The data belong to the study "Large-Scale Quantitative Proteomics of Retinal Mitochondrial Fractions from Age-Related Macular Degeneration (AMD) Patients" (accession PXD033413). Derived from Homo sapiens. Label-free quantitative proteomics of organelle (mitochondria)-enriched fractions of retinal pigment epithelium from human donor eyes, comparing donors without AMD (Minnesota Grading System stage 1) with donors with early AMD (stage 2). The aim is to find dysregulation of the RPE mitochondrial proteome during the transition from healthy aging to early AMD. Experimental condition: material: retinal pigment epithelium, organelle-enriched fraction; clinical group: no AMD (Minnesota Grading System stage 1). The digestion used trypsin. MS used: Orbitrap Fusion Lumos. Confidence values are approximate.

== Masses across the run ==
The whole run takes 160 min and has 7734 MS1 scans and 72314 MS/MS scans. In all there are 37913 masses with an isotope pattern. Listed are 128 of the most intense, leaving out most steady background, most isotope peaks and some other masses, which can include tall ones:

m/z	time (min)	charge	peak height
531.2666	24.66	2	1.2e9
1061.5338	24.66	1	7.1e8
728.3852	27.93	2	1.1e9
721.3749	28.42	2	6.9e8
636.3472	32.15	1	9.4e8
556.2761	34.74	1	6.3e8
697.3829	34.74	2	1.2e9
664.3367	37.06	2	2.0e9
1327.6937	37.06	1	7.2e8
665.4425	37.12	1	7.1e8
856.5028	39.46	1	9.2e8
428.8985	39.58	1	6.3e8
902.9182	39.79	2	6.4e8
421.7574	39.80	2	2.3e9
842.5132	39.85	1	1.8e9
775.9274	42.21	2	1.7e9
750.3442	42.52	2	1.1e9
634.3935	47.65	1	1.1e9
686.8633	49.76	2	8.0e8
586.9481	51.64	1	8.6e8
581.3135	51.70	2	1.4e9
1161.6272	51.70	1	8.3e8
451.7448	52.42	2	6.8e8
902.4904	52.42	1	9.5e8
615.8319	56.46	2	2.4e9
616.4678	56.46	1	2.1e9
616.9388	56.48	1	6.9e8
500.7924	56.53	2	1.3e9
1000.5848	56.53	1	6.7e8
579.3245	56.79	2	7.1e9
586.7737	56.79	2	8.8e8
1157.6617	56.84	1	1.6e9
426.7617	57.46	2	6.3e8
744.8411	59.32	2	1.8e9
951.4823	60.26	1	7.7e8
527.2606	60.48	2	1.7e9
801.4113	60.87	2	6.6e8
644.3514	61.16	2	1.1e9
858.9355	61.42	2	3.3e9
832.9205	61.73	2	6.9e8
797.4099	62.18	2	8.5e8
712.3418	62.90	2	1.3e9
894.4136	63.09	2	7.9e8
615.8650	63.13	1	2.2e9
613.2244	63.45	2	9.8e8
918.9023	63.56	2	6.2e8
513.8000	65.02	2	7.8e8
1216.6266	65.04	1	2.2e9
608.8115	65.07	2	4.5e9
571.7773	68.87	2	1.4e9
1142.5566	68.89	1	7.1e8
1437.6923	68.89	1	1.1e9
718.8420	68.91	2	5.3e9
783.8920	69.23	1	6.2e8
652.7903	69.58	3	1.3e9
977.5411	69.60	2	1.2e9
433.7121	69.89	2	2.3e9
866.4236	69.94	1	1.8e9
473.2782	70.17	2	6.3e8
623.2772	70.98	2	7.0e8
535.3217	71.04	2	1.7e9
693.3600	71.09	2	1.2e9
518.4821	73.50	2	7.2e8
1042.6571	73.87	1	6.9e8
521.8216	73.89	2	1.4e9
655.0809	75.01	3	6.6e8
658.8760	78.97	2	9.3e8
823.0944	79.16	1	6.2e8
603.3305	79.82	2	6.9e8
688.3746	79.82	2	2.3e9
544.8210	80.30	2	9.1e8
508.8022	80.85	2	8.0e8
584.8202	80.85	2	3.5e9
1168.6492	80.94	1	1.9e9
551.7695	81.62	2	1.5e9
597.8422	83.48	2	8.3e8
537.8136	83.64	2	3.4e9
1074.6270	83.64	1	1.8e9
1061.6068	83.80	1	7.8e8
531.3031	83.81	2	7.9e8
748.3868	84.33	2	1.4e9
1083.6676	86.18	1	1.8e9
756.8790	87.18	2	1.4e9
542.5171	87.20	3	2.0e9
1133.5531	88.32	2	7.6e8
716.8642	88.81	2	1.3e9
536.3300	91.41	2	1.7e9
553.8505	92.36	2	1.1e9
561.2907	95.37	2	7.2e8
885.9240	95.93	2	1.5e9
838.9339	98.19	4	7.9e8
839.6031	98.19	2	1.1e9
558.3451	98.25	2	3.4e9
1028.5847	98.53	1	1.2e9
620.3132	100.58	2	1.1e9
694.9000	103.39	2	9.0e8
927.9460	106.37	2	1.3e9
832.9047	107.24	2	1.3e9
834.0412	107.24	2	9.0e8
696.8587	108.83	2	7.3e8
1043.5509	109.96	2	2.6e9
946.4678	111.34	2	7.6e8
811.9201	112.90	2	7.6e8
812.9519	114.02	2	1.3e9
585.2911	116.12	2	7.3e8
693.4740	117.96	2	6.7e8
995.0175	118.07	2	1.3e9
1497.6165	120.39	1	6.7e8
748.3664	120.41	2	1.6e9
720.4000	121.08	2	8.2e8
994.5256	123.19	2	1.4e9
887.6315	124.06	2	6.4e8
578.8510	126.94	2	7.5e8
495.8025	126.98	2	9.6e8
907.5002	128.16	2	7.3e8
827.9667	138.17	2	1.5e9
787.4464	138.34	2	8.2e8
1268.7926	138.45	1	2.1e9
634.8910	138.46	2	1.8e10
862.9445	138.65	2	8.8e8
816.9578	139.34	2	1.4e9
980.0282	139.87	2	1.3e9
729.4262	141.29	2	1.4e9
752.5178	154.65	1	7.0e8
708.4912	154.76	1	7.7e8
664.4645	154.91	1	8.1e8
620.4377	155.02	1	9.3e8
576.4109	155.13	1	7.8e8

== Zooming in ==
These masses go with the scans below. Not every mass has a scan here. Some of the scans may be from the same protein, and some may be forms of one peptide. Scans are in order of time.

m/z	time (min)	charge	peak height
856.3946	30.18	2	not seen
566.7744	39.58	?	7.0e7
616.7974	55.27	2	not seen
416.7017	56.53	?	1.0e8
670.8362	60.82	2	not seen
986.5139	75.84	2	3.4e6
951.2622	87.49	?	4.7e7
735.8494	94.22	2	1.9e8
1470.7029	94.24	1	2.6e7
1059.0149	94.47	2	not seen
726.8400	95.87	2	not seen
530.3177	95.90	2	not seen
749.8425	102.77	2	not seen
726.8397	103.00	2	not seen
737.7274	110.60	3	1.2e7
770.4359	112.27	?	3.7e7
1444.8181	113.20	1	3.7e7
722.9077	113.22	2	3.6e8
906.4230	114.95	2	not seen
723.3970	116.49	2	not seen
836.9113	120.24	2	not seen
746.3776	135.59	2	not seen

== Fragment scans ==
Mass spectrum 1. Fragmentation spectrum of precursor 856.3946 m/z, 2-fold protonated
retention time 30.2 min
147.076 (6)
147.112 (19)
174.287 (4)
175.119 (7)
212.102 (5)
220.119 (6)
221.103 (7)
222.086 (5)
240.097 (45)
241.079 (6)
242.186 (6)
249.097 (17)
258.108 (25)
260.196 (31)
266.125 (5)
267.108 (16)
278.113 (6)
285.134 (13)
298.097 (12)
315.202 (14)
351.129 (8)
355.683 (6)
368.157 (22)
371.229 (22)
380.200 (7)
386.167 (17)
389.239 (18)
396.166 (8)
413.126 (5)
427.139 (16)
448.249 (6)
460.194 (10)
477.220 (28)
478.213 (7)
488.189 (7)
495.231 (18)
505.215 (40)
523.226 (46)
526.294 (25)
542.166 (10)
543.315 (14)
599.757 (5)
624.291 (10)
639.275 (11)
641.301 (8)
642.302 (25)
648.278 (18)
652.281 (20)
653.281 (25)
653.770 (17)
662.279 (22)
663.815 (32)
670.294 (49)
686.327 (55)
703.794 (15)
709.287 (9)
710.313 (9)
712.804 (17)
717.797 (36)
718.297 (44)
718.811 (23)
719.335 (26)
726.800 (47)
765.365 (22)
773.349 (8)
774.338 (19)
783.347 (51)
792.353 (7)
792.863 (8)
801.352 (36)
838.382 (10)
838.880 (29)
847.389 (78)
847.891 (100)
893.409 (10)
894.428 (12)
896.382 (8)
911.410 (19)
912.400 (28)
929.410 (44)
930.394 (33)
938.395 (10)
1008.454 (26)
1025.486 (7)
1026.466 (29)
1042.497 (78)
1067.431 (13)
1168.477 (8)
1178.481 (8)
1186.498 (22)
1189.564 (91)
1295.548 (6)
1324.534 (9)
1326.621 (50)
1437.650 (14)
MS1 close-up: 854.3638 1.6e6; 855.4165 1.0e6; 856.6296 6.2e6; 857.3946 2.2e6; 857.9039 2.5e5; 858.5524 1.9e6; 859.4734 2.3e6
Fragment assignments: y1 (147.112) | y2 (260.196) | y3 (389.239) | y4 (526.294) | y5 (686.327) | y6 (801.352) | y7 (929.410) | y8 (1042.497) | y9 (1189.564) | y10 (1326.621) | y10²⁺ (663.815) | b2 (258.108) | b3 (386.167) | b4 (523.226) | b5 (670.294) | b8 (1026.466) | b9 (1186.498) | b10²⁺ (662.279) | b11²⁺ (726.800) | b12²⁺ (783.347) | y2-H2O (242.186) | y3-H2O (371.229) | y7-H2O (911.410) | y11-NH3 (1437.650) | y11-NH3²⁺ (719.335) | b2-H2O (240.097) | b2-NH3 (241.079) | b3-H2O (368.157) | b4-H2O (505.215) | b5-H2O (652.281) | b6-H2O (765.365) | b8-H2O (1008.454) | b9-H2O (1168.477) | b10-H2O²⁺ (653.281) | b10-NH3²⁺ (653.770) | b11-H2O²⁺ (717.797) | b12-H2O²⁺ (774.338) | a4 (495.231) | a5 (642.302) | parent-H2O²⁺ (847.389) | int HE-H2O (249.097) | int QH (266.125) | int HE (267.108) | int HF (285.134) | int C[Carbamidomethyl]H (298.097) | int DC[Carbamidomethyl]H (413.126) | int C[Carbamidomethyl]HE (427.139) | int DC[Carbamidomethyl]HE (542.166) | b11-H2O²⁺+i (718.297) | parent-H2O²⁺+i (847.891)
Possible sequences:
1. EQQHFLQDC[Carbamidomethyl]HELK, 99%
Protein: Spectrin beta chain, non-erythrocytic 2 (SPTBN2, O15020)

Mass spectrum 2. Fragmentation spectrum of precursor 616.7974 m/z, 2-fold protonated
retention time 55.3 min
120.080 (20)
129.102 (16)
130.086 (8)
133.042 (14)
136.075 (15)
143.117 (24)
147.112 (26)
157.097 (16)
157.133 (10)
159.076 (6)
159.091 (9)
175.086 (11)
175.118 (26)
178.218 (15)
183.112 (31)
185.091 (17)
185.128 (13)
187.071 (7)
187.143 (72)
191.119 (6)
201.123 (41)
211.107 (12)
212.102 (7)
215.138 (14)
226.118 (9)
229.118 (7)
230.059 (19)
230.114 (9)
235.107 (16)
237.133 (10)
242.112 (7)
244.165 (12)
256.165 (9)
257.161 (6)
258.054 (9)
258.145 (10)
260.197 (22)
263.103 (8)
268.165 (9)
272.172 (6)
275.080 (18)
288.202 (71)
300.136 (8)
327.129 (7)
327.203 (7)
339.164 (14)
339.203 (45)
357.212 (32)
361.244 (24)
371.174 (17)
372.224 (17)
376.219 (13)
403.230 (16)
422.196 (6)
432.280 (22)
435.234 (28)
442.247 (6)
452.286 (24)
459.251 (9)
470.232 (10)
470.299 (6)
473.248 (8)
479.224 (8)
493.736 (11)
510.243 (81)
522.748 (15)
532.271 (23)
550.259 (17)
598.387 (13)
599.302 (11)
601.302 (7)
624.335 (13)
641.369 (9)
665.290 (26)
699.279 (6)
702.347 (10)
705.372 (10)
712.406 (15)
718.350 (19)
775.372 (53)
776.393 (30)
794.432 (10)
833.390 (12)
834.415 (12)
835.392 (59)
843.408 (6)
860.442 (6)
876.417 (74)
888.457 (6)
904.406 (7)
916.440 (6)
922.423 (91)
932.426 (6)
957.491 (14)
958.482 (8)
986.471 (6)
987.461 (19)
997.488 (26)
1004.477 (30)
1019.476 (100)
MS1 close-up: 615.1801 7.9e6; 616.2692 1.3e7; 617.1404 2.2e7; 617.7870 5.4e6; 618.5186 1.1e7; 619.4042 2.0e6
Fragment assignments: y1 (175.118) | y2 (288.202) | y3 (403.230) | y4 (532.271) | y5 (718.350) | y6 (775.372) | y7 (876.417) | y8 (1004.477) | b2 (229.118) | y8-H2O (986.471) | y8-H2O²⁺ (493.736) | b2-H2O (211.107) | b3-H2O (339.164) | a2 (201.123) | Imm-W (159.091)
Possible sequences:
1. EVQTGWEDLR, 99%
Protein: Spectrin beta chain, non-erythrocytic 2 (SPTBN2, O15020)
Likely interfering peptide: TLPSGLDDYPR, 2+, precursor 617.31. Ions: b2 (215.138) | y2 (272.172) | y3 (435.234) | y4 (550.259) | y5 (665.290) | y7 (835.392) | y8 (922.423) | y9 (1019.476)

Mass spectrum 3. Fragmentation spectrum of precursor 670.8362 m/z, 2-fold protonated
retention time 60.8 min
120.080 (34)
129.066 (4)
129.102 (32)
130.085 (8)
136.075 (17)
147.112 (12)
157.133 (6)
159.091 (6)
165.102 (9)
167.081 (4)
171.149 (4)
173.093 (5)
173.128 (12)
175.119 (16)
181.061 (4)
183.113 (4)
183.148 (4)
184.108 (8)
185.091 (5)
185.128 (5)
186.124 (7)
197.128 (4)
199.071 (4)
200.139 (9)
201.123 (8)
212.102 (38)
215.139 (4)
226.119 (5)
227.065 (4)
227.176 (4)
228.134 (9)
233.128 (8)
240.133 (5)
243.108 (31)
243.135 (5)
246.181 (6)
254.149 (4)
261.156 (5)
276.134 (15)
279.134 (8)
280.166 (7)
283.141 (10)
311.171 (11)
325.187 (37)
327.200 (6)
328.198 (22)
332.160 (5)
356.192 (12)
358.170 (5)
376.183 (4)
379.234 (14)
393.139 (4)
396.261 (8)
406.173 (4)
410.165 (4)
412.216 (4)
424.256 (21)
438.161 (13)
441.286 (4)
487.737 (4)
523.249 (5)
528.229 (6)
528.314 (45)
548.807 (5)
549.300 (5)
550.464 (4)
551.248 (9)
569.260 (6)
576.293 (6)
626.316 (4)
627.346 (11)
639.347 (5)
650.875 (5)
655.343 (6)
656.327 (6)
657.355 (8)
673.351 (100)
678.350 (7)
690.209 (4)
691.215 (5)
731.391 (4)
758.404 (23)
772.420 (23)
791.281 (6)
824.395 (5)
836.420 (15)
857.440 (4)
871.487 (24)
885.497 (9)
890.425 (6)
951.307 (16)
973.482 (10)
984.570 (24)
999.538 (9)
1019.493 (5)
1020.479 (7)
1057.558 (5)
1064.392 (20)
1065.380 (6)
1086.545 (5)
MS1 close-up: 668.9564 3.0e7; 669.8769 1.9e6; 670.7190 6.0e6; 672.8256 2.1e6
Fragment assignments: y1 (147.112) | y2 (261.156) | y3 (376.183) | y5 (576.293) | y6 (673.351) | y7 (772.420) | y8 (885.497) | y9 (999.538) | y10²⁺ (548.807) | b5 (569.260) | y1-H2O (129.102) | y1-NH3 (130.085) | y3-H2O (358.170) | y6-H2O (655.343) | y6-NH3 (656.327) | b2-H2O (227.065) | b4-H2O (438.161) | b5-H2O (551.248) | int PNL (325.187) | int NLV (327.200) | int PNLV (424.256)
Possible sequences:
1. EDPNLVPSIS[Formyl]NK, 85%
Protein: Cytochrome c oxidase subunit 5B, mitochondrial (COX5B, P10606)

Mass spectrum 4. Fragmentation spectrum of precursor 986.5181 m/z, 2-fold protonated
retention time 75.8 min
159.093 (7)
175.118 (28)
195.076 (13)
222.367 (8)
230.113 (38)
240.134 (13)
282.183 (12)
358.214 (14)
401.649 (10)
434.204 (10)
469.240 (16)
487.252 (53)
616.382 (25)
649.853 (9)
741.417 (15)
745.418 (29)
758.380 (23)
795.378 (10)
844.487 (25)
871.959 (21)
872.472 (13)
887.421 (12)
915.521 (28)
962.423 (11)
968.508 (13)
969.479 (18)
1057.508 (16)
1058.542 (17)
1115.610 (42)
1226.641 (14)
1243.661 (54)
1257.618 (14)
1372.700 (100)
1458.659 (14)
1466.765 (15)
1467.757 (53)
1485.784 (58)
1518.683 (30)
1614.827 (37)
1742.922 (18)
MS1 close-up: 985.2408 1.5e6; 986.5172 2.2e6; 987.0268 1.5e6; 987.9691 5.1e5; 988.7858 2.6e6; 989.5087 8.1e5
Fragment assignments: y1 (175.118) | y5 (616.382) | y6 (745.418) | y7 (844.487) | y8 (915.521) | y10 (1115.610) | y11 (1243.661) | y12 (1372.700) | y13 (1485.784) | y14 (1614.827) | y15 (1742.922) | y15²⁺ (871.959) | b2 (230.113) | b4 (487.252) | b9 (1057.508) | y11-NH3 (1226.641) | b4-H2O (469.240)
Possible sequences:
1. TQKEIEQEAAVELSQLR, 99%
Protein: Cytochrome b-c1 complex subunit Rieske, mitochondrial (UQCRFS1, P47985)

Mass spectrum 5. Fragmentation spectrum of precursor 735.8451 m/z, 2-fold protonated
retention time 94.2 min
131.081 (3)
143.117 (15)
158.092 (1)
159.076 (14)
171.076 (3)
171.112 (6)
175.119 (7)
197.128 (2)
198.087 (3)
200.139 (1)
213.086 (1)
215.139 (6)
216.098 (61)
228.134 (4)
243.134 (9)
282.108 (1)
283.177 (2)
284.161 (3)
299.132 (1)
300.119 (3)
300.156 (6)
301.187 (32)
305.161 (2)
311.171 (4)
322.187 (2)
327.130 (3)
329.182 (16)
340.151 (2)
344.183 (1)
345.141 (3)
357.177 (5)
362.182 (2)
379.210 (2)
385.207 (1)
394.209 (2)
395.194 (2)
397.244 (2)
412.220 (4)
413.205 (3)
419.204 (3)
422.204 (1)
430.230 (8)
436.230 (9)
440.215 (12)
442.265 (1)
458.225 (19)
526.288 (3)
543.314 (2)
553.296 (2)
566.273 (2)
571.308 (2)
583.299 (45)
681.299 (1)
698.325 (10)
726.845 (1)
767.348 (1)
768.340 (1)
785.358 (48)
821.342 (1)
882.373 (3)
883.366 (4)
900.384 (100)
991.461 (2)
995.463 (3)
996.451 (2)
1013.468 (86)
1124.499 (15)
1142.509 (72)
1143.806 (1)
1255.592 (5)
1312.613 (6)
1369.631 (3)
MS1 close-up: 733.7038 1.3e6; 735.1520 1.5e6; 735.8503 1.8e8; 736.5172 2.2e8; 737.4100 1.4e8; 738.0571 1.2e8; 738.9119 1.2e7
Fragment assignments: y1 (175.119) | y2 (322.187) | y3 (379.210) | y4 (436.230) | y5 (583.299) | y6 (698.325) | y7 (785.358) | y8 (900.384) | y9 (1013.468) | y10 (1142.509) | y11 (1255.592) | y12 (1312.613) | y13 (1369.631) | b2 (159.076) | b3 (216.098) | b4 (329.182) | b5 (458.225) | b6 (571.308) | y1-NH3 (158.092) | y2-NH3 (305.161) | y3-NH3 (362.182) | y4-NH3 (419.204) | y5-NH3 (566.273) | y6-NH3 (681.299) | y7-H2O (767.348) | y8-H2O (882.373) | y9-H2O (995.463) | y10-H2O (1124.499) | b3-H2O (198.087) | b4-H2O (311.171) | b5-H2O (440.215) | b6-H2O (553.296) | a2 (131.081) | a4 (301.187) | a5 (430.230) | a6 (543.314) | parent-H2O²⁺ (726.845) | int GL-CO (143.117) | int GL (171.112) | int LE-CO (215.139) | int GGL (228.134) | int LE (243.134) | int GLE (300.156) | int GGLE (357.177)
Possible sequences:
1. TGGLEIDSDFGGFR, 99%
Protein: Apoptosis-inducing factor 1, mitochondrial (AIFM1, O95831)

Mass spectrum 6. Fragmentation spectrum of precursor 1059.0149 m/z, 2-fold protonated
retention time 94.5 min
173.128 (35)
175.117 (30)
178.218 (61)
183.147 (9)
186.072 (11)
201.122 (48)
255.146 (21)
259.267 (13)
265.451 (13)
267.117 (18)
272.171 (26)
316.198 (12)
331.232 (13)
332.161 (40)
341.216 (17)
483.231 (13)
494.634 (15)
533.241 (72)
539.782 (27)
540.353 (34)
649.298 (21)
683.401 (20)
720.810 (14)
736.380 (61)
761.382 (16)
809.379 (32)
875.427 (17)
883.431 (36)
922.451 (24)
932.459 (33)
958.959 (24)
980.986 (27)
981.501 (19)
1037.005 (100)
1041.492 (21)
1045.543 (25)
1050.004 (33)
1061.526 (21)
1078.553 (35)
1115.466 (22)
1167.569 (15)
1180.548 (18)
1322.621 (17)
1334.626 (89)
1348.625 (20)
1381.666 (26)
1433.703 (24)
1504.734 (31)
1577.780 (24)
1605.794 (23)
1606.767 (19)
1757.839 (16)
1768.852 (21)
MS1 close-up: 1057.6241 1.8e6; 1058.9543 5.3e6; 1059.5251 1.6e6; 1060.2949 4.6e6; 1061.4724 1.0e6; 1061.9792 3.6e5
Fragment assignments: y1 (175.117) | y2 (272.171) | y6 (736.380) | y8 (1078.553) | y13²⁺ (761.382) | y16²⁺ (958.959) | b2 (201.122) | b3 (332.161) | b12 (1381.666) | y2-NH3 (255.146) | y8-NH3 (1061.526) | y11-NH3 (1334.626) | y12-NH3 (1433.703) | y13-NH3 (1504.734) | y14-NH3 (1605.794) | y15-NH3 (1768.852) | b6-H2O (649.298) | a2 (173.128) | parent-H2O²⁺ (1050.004)
Possible sequences:
1. TVMYTAVGSEWRPFGYPR, 90%
Protein: Mitochondrial chaperone BCS1 (BCS1L, Q9Y276)

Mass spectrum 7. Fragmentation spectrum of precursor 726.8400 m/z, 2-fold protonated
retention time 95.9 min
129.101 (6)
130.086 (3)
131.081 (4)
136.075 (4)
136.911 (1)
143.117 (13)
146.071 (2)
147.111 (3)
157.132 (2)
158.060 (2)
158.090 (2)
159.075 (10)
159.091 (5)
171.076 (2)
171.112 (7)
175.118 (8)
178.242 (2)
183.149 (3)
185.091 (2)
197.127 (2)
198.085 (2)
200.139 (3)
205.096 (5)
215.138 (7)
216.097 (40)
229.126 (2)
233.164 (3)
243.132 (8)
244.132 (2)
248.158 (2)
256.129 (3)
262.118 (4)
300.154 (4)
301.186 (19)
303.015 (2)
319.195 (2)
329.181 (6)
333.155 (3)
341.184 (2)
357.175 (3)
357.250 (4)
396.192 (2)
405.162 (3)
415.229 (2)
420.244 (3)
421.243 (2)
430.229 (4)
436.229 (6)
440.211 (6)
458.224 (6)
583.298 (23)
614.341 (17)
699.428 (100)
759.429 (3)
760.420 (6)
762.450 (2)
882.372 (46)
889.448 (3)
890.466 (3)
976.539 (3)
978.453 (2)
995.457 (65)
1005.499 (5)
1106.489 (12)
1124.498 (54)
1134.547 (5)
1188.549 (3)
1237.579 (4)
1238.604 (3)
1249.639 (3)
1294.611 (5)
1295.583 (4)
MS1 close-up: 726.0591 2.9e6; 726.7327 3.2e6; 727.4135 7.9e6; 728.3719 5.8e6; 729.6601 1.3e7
Fragment assignments: y1 (175.118) | y4 (436.229) | y5 (583.298) | y8 (882.372) | y9 (995.457) | y10 (1124.498) | y11 (1237.579) | y12 (1294.611) | b2 (159.075) | b3 (216.097) | b4 (329.181) | b5 (458.224) | y1-NH3 (158.090) | y10-H2O (1106.489) | b3-H2O (198.085) | b5-H2O (440.211) | a2 (131.081) | a4 (301.186) | a5 (430.229) | int GL-CO (143.117) | int GL (171.112) | int FG (205.096) | int LE-CO (215.138) | int LE (243.132) | int FGG (262.118) | int GLE (300.154) | int GGLE (357.175)
Possible sequences:
1. TGGLEIDSD[Dehydrated]FGGFR, 40%
2. TGGLEID[Dehydrated]SDFGGFR, 35%
3. TGGLEIDS[Dehydrated]DFGGFR, 10%
These differ only in where the modification sits.
Protein: Apoptosis-inducing factor 1, mitochondrial (AIFM1, O95831)

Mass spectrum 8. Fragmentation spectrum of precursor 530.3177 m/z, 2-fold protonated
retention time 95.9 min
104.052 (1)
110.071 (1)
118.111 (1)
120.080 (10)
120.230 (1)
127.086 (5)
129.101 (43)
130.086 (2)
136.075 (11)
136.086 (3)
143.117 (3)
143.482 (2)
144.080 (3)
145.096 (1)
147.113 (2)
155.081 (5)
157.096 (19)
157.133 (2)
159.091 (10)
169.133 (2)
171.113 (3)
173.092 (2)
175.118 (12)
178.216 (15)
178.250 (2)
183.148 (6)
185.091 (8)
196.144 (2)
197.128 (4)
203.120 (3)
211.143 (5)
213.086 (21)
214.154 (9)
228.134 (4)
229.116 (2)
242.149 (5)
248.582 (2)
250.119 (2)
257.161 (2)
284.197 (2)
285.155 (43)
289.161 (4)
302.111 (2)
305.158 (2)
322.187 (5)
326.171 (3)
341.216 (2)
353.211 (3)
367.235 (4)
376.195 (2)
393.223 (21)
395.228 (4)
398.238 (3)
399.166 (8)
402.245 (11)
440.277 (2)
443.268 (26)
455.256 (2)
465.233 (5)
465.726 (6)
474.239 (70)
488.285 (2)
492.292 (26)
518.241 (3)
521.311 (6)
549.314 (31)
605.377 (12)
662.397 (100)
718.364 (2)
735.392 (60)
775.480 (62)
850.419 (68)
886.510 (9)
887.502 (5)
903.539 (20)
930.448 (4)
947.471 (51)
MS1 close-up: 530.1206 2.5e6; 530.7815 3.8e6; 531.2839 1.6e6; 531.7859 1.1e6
Fragment assignments: y1 (175.118) | y2 (322.187) | y3 (393.223) | y4 (492.292) | y5 (605.377) | y6 (662.397) | y7 (775.480) | y8 (903.539) | b2 (157.096) | b3 (285.155) | b4 (398.238) | b5 (455.256) | y2-NH3 (305.158) | y3-NH3 (376.195) | y8-NH3 (886.510) | a2 (129.101) | a3 (257.161) | parent-H2O²⁺ (521.311) | int LG-CO (143.117) | int LG (171.113) | int QL-CO (214.154) | int VQ (228.134) | int QL (242.149) | int LGL (284.197) | int VQL (341.216) | Imm-F (120.080)
Possible sequences:
1. GVQLGLVAFR, 99%
Protein: Mitochondrial chaperone BCS1 (BCS1L, Q9Y276)
Likely interfering peptide: IPDWFLNR, 2+, precursor 530.78. Ions: b2 (211.143) | y2 (289.161) | b3 (326.171) | y3 (402.245) | y4 (549.314) | y5 (735.392) | y6 (850.419) | y7 (947.471)

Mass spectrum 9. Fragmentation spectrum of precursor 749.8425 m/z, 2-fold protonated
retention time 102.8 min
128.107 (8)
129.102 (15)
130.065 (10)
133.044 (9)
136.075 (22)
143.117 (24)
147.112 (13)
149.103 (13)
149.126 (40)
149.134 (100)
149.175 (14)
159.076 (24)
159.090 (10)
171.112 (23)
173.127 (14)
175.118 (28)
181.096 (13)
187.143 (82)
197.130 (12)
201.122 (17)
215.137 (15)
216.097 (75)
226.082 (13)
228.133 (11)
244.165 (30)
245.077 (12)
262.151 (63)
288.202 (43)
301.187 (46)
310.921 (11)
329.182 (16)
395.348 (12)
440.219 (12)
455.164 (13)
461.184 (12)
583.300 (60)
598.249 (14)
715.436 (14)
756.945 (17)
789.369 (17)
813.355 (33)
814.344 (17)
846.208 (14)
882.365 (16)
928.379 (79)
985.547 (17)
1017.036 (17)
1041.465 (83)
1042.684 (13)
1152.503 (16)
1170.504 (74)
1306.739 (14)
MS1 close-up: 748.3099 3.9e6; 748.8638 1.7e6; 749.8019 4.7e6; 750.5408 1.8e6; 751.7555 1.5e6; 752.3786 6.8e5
Compared with scan 5, the neutral mass is about 27.99 Da heavier. Recurring here: scan 5's b2, b3, b4, y1 and y5. Shifted by that mass: that scan's y7 to 813.355, y8 to 928.379, y9 to 1041.465, y10 to 1170.504.
Fragment assignments: y1 (175.118) | y5 (583.300) | y7 (813.355) | y8 (928.379) | y9 (1041.465) | y10 (1170.504) | b2 (159.076) | b3 (216.097) | b4 (329.182) | y10-H2O (1152.503) | b5-H2O (440.219) | a4 (301.187) | int GGL (228.133)
Possible sequences:
1. TGGLEIDS[Formyl]DFGGFR, 90%
Protein: Apoptosis-inducing factor 1, mitochondrial (AIFM1, O95831)

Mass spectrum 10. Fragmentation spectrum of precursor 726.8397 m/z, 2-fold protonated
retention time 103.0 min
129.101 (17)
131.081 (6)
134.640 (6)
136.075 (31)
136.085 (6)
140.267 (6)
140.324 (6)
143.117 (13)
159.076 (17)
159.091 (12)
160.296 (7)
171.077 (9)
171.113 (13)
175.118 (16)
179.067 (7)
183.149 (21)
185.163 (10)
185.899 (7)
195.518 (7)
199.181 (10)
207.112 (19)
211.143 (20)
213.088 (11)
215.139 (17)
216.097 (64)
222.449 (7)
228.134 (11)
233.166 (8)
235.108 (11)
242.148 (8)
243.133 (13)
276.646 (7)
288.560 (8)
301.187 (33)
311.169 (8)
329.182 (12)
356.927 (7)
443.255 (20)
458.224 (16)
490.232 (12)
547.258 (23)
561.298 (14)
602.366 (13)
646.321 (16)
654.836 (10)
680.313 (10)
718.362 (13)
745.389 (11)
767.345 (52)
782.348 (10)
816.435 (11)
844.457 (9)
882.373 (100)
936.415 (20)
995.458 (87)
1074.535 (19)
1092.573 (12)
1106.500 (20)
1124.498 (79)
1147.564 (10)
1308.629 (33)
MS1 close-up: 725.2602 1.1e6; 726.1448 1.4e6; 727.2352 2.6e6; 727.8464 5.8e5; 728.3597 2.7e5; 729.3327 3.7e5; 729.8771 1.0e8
Relative to scan 5, the neutral mass is about 18.01 Da lighter. Recurring here: scan 5's b2, b3, b4, b5 and y1. Moved by the same mass: that scan's y6 to 680.313, y7 to 767.345, y8 to 882.373, y9 to 995.458, y10 to 1124.498.
Fragment assignments: y1 (175.118) | y6 (680.313) | y7 (767.345) | y8 (882.373) | y9 (995.458) | y10 (1124.498) | b2 (159.076) | b3 (216.097) | b4 (329.182) | b5 (458.224) | b4-H2O (311.169) | a2 (131.081) | a4 (301.187) | int GL-CO (143.117) | int GL (171.113) | int LE-CO (215.139) | int GGL (228.134) | int LE (243.133)
Possible sequences:
1. TGGLEIDSD[Dehydrated]FGGFR, 80%
Protein: Apoptosis-inducing factor 1, mitochondrial (AIFM1, O95831), if the peptide is right

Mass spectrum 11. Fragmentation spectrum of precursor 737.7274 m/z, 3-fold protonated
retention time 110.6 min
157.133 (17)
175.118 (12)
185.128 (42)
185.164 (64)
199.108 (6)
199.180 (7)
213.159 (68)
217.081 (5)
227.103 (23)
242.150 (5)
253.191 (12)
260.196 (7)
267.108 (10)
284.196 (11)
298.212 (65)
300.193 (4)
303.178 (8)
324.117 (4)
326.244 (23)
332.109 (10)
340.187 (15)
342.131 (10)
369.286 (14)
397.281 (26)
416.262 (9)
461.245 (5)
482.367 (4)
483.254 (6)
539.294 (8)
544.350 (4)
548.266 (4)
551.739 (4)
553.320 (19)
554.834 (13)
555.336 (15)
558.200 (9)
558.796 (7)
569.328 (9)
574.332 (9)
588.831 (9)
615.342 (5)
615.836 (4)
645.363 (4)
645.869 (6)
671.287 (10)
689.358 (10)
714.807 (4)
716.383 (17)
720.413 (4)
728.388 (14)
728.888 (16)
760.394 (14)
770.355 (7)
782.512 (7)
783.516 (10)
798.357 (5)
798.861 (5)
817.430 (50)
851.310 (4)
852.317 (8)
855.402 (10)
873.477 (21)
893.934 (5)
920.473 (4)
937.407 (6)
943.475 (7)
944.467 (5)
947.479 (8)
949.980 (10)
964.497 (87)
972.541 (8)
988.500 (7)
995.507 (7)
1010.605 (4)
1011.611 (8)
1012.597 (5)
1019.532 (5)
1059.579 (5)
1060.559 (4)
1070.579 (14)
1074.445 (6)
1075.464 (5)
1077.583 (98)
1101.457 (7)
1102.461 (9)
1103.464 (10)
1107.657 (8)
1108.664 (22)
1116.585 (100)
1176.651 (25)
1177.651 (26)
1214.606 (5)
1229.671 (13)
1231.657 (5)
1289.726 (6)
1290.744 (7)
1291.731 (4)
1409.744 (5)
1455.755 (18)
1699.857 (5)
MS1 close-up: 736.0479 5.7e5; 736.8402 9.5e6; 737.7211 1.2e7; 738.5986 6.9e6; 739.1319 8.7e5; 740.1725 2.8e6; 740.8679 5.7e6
Fragment assignments: y5 (569.328) | y8 (1019.532) | y9 (1116.585) | y9²⁺ (558.796) | y10 (1229.671) | y10²⁺ (615.342) | y12 (1455.755) | y12²⁺ (728.388) | y15²⁺ (893.934) | y16²⁺ (943.475) | b2 (213.159) | b3 (326.244) | b9-H2O (964.497) | b10-H2O (1077.583) | a2 (185.164) | int IVS (300.193) | int EDP-H2O (324.117) | int SED (332.109) | int PEL (340.187) | int EDP (342.131) | int PYMR (548.266) | y12²⁺+i (728.888)
Possible sequences:
1. VLIVSEDPELPYMRPPLS[Formyl]K, 85%
Protein: Apoptosis-inducing factor 1, mitochondrial (AIFM1, O95831)

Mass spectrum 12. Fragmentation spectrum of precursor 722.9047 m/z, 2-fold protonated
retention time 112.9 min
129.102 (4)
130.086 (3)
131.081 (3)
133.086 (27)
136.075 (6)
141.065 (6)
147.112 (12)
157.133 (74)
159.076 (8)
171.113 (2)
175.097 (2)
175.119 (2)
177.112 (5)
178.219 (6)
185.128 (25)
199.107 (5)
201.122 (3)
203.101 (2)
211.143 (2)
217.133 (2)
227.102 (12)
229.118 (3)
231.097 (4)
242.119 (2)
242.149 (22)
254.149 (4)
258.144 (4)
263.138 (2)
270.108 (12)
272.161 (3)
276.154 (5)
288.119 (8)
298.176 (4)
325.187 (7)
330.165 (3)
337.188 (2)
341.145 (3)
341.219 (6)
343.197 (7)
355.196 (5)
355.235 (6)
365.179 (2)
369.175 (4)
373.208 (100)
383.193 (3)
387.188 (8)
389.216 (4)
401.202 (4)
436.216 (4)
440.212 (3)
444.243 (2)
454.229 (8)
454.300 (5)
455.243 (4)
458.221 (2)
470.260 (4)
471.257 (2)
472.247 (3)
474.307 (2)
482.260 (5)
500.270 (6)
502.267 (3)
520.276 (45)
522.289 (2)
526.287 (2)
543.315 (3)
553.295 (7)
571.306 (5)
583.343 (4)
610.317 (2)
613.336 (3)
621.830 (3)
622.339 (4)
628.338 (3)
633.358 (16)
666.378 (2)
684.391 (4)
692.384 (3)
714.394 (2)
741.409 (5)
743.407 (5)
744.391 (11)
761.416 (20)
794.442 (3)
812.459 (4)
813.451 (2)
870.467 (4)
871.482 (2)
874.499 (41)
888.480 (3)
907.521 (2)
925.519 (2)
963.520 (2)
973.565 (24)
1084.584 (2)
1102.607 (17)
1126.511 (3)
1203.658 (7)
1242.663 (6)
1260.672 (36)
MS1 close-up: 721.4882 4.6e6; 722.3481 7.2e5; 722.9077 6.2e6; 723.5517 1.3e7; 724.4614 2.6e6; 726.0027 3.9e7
Fragment assignments: y1 (147.112) | y2 (276.154) | y3 (373.208) | y4 (520.276) | y5 (633.358) | y6 (761.416) | y7 (874.499) | y8 (973.565) | y9 (1102.607) | y10 (1203.658) | y11 (1260.672) | b2 (185.128) | b3 (242.149) | b4 (343.197) | b6 (571.306) | b7 (684.391) | y1-H2O (129.102) | y1-NH3 (130.086) | y2-H2O (258.144) | y3-H2O (355.196) | y4-H2O (502.267) | y6-H2O (743.407) | y6-NH3 (744.391) | y11-H2O (1242.663) | b4-H2O (325.187) | b5-H2O (454.229) | b6-H2O (553.295) | b7-H2O (666.378) | b8-H2O (794.442) | b9-H2O (907.521) | a2 (157.133) | a6 (543.315) | parent-NH3²⁺ (714.394) | int GT-CO (131.081) | int GT-H2O (141.065) | int GT (159.076) | int LG (171.113) | int PE-CO (199.107) | int EV-CO (201.122) | int TE-CO (203.101) | int PE (227.102) | int EV (229.118) | int TE (231.097) | int LGT-H2O (254.149) | int GTE-H2O (270.108) | int LGT (272.161) | int GTE (288.119) | int TEV (330.165) | int VIQ (341.219) | int IQL (355.235) | int GTEV (387.188) | int QLF (389.216) | int LGTE (401.202) | int VIQL (454.300) | int EVIQ (470.260)
Possible sequences:
1. ALGTEVIQLFPEK, 99%
Protein: Apoptosis-inducing factor 1, mitochondrial (AIFM1, O95831)

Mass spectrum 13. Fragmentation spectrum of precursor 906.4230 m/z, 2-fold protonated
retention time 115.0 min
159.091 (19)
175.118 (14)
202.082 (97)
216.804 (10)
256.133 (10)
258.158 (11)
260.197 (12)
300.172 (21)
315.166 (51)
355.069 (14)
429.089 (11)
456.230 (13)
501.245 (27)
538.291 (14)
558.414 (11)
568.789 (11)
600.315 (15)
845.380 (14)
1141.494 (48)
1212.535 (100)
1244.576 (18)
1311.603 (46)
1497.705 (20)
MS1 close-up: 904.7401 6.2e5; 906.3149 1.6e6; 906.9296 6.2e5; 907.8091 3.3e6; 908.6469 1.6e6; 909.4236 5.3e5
Fragment assignments: y2 (260.197) | y4 (538.291) | y6 (845.380) | y10 (1141.494) | y11 (1212.535) | y12 (1311.603) | b2 (202.082) | b3 (315.166) | b4 (501.245) | b5 (600.315) | int IW (300.172) | Imm-W (159.091)
Possible sequences:
1. SNIWVAGD[Dehydrated]AAC[Carbamidomethyl]FYDIK, 85%
Protein: Apoptosis-inducing factor 1, mitochondrial (AIFM1, O95831)

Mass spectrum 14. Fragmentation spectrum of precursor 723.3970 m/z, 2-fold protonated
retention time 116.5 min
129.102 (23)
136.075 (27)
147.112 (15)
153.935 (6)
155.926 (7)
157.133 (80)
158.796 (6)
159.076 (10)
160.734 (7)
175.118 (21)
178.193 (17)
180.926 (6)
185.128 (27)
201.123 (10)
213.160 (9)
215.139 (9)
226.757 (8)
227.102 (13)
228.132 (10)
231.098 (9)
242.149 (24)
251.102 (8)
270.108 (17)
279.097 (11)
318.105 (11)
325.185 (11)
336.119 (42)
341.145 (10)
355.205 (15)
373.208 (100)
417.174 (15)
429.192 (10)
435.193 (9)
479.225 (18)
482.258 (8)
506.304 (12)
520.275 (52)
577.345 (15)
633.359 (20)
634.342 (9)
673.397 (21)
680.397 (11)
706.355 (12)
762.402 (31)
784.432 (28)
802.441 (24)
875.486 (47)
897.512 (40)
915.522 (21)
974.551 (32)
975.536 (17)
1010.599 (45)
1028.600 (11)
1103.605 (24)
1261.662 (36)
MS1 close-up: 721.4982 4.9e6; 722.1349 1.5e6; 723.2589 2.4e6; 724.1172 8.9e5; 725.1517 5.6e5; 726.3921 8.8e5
Against scan 12, the neutral mass is about 0.98 Da heavier. Shared peaks include that scan's b2, b3, y1, y3, y4 and y5. Moved by the same mass: scan 12's y6 to 762.402, y7 to 875.486, y8 to 974.551, y9 to 1103.605, y11 to 1261.662.
Fragment assignments: y1 (147.112) | y3 (373.208) | y4 (520.275) | y5 (633.359) | y6 (762.402) | y7 (875.486) | y8 (974.551) | y9 (1103.605) | y11 (1261.662) | b2 (185.128) | b3 (242.149) | y1-H2O (129.102) | b4-H2O (325.185) | a2 (157.133) | int GT (159.076) | int VI (213.160) | int PE (227.102) | int TE (231.098)
Possible sequences:
1. ALGTEVIQ[Deamidated]LFPEK, 98%
Protein: Apoptosis-inducing factor 1, mitochondrial (AIFM1, O95831)

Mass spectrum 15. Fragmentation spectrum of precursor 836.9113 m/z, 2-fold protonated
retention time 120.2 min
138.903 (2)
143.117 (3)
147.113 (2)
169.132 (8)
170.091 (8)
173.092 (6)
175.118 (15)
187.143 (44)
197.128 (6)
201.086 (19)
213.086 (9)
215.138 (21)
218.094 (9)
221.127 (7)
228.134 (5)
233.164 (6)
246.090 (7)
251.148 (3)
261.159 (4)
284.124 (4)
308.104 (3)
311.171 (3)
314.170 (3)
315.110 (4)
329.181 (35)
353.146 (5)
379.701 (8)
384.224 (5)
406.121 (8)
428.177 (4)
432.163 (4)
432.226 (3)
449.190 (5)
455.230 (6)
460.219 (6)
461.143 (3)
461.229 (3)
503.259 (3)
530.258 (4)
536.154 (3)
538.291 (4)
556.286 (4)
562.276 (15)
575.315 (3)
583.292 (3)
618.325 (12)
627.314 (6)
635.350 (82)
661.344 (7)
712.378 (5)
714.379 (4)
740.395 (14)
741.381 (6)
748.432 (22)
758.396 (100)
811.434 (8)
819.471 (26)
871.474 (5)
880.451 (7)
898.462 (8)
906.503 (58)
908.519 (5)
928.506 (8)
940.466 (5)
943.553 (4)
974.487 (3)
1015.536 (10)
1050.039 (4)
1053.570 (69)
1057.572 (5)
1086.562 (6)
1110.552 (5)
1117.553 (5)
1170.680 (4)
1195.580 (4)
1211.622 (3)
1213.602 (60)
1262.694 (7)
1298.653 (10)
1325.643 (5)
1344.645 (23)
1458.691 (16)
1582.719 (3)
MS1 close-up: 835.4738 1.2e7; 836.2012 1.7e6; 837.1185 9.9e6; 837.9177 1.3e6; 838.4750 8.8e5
Fragment assignments: y1 (175.118) | y4 (538.291) | y5 (635.350) | y6 (748.432) | y7 (819.471) | y8 (906.503) | y9 (1053.570) | y10 (1213.602) | y11 (1344.645) | y12 (1458.691) | b2 (215.138) | b3 (329.181) | b4 (460.219) | y5-NH3 (618.325) | y10-H2O (1195.580) | b2-H2O (197.128) | b3-H2O (311.171) | a2 (187.143) | a4 (432.226) | int NM-CO (218.094) | int LN (228.134) | int NM (246.090) | int C[Carbamidomethyl]F (308.104) | int NMC[Carbamidomethyl] (406.121)
Possible sequences:
1. TLNMC[Carbamidomethyl]FSALPSYIR, 99%
Protein: Protein HEG homolog 1 (HEG1, Q9ULI3)
Likely interfering peptide: AELPPPYTAIASPDASGIPVINC[Carbamidomethyl]R, 3+, precursor 837.09. Ions: b2 (201.086) | b3 (314.170) | y3 (449.190) | y4 (562.276) | y5 (661.344) | y6 (758.396) | y7 (871.474) | y8 (928.506) | y9 (1015.536) | y10 (1086.562) | b12 (1211.622) | y12 (1298.653)

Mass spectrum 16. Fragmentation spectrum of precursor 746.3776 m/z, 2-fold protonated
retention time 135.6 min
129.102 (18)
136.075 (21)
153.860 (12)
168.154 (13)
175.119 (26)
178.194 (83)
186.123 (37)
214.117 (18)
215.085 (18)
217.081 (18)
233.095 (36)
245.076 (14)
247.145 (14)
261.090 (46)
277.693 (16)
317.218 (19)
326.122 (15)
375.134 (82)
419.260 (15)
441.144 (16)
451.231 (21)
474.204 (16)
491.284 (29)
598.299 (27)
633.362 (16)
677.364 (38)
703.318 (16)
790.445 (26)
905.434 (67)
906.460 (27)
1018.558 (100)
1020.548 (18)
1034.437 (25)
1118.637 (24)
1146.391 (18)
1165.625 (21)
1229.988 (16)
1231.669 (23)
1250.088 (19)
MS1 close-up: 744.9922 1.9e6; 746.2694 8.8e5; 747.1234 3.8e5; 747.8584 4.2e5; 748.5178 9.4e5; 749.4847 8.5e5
Fragment assignments: y3 (317.218) | y5 (491.284) | y6 (677.364) | y7 (790.445) | y9 (1018.558) | y11 (1231.669) | b2 (261.090) | b3 (375.134) | b4 (474.204) | y1-H2O (129.102) | a2 (233.095)
Possible sequences:
1. MENVLDLWSSGLK, 99%
Protein: Centrosomal protein POC5 (POC5, Q8NA72)

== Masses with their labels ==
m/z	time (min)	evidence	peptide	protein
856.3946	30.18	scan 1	EQQHFLQDC[Carbamidomethyl]HELK	SPTBN2
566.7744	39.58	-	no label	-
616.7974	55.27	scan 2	EVQTGWEDLR	SPTBN2
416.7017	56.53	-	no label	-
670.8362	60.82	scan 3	EDPNLVPSIS[Formyl]NK	COX5B
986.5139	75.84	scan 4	TQKEIEQEAAVELSQLR	UQCRFS1
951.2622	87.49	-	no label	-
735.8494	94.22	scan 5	TGGLEIDSDFGGFR	AIFM1
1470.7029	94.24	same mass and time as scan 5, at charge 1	TGGLEIDSDFGGFR	AIFM1
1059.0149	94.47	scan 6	TVMYTAVGSEWRPFGYPR	BCS1L
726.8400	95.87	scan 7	TGGLEIDSD[Dehydrated]FGGFR (site uncertain)	AIFM1
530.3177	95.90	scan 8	GVQLGLVAFR	BCS1L
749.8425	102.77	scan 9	TGGLEIDS[Formyl]DFGGFR	AIFM1
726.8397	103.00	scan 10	TGGLEIDSD[Dehydrated]FGGFR (uncertain)	AIFM1, if the peptide is right
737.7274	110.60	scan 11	VLIVSEDPELPYMRPPLS[Formyl]K	AIFM1
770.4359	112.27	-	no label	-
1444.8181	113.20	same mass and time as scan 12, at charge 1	ALGTEVIQLFPEK	AIFM1
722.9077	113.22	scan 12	ALGTEVIQLFPEK	AIFM1
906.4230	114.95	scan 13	SNIWVAGD[Dehydrated]AAC[Carbamidomethyl]FYDIK	AIFM1
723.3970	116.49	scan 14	ALGTEVIQ[Deamidated]LFPEK	AIFM1
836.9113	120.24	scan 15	TLNMC[Carbamidomethyl]FSALPSYIR	HEG1
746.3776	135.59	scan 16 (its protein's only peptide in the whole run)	MENVLDLWSSGLK	POC5 (rests on one peptide)

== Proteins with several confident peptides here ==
- Scans 1 and 2: 2 peptides of Spectrin beta chain, non-erythrocytic 2 (SPTBN2, O15020). These scans cover residues 1042-1051 and 1279-1291 of its 2390 residues.
- Scans 5, 7, 9, 11, 12, 13 and 14: 4 peptides of Apoptosis-inducing factor 1, mitochondrial (AIFM1, O95831). These scans cover residues 159-177, 325-337, 409-422 and 431-446 of its 613 residues. Scan 10 may belong here too.
- Scans 6 and 8: 2 peptides of Mitochondrial chaperone BCS1 (BCS1L, Q9Y276). These scans cover residues 35-44 and 166-183 of its 419 residues.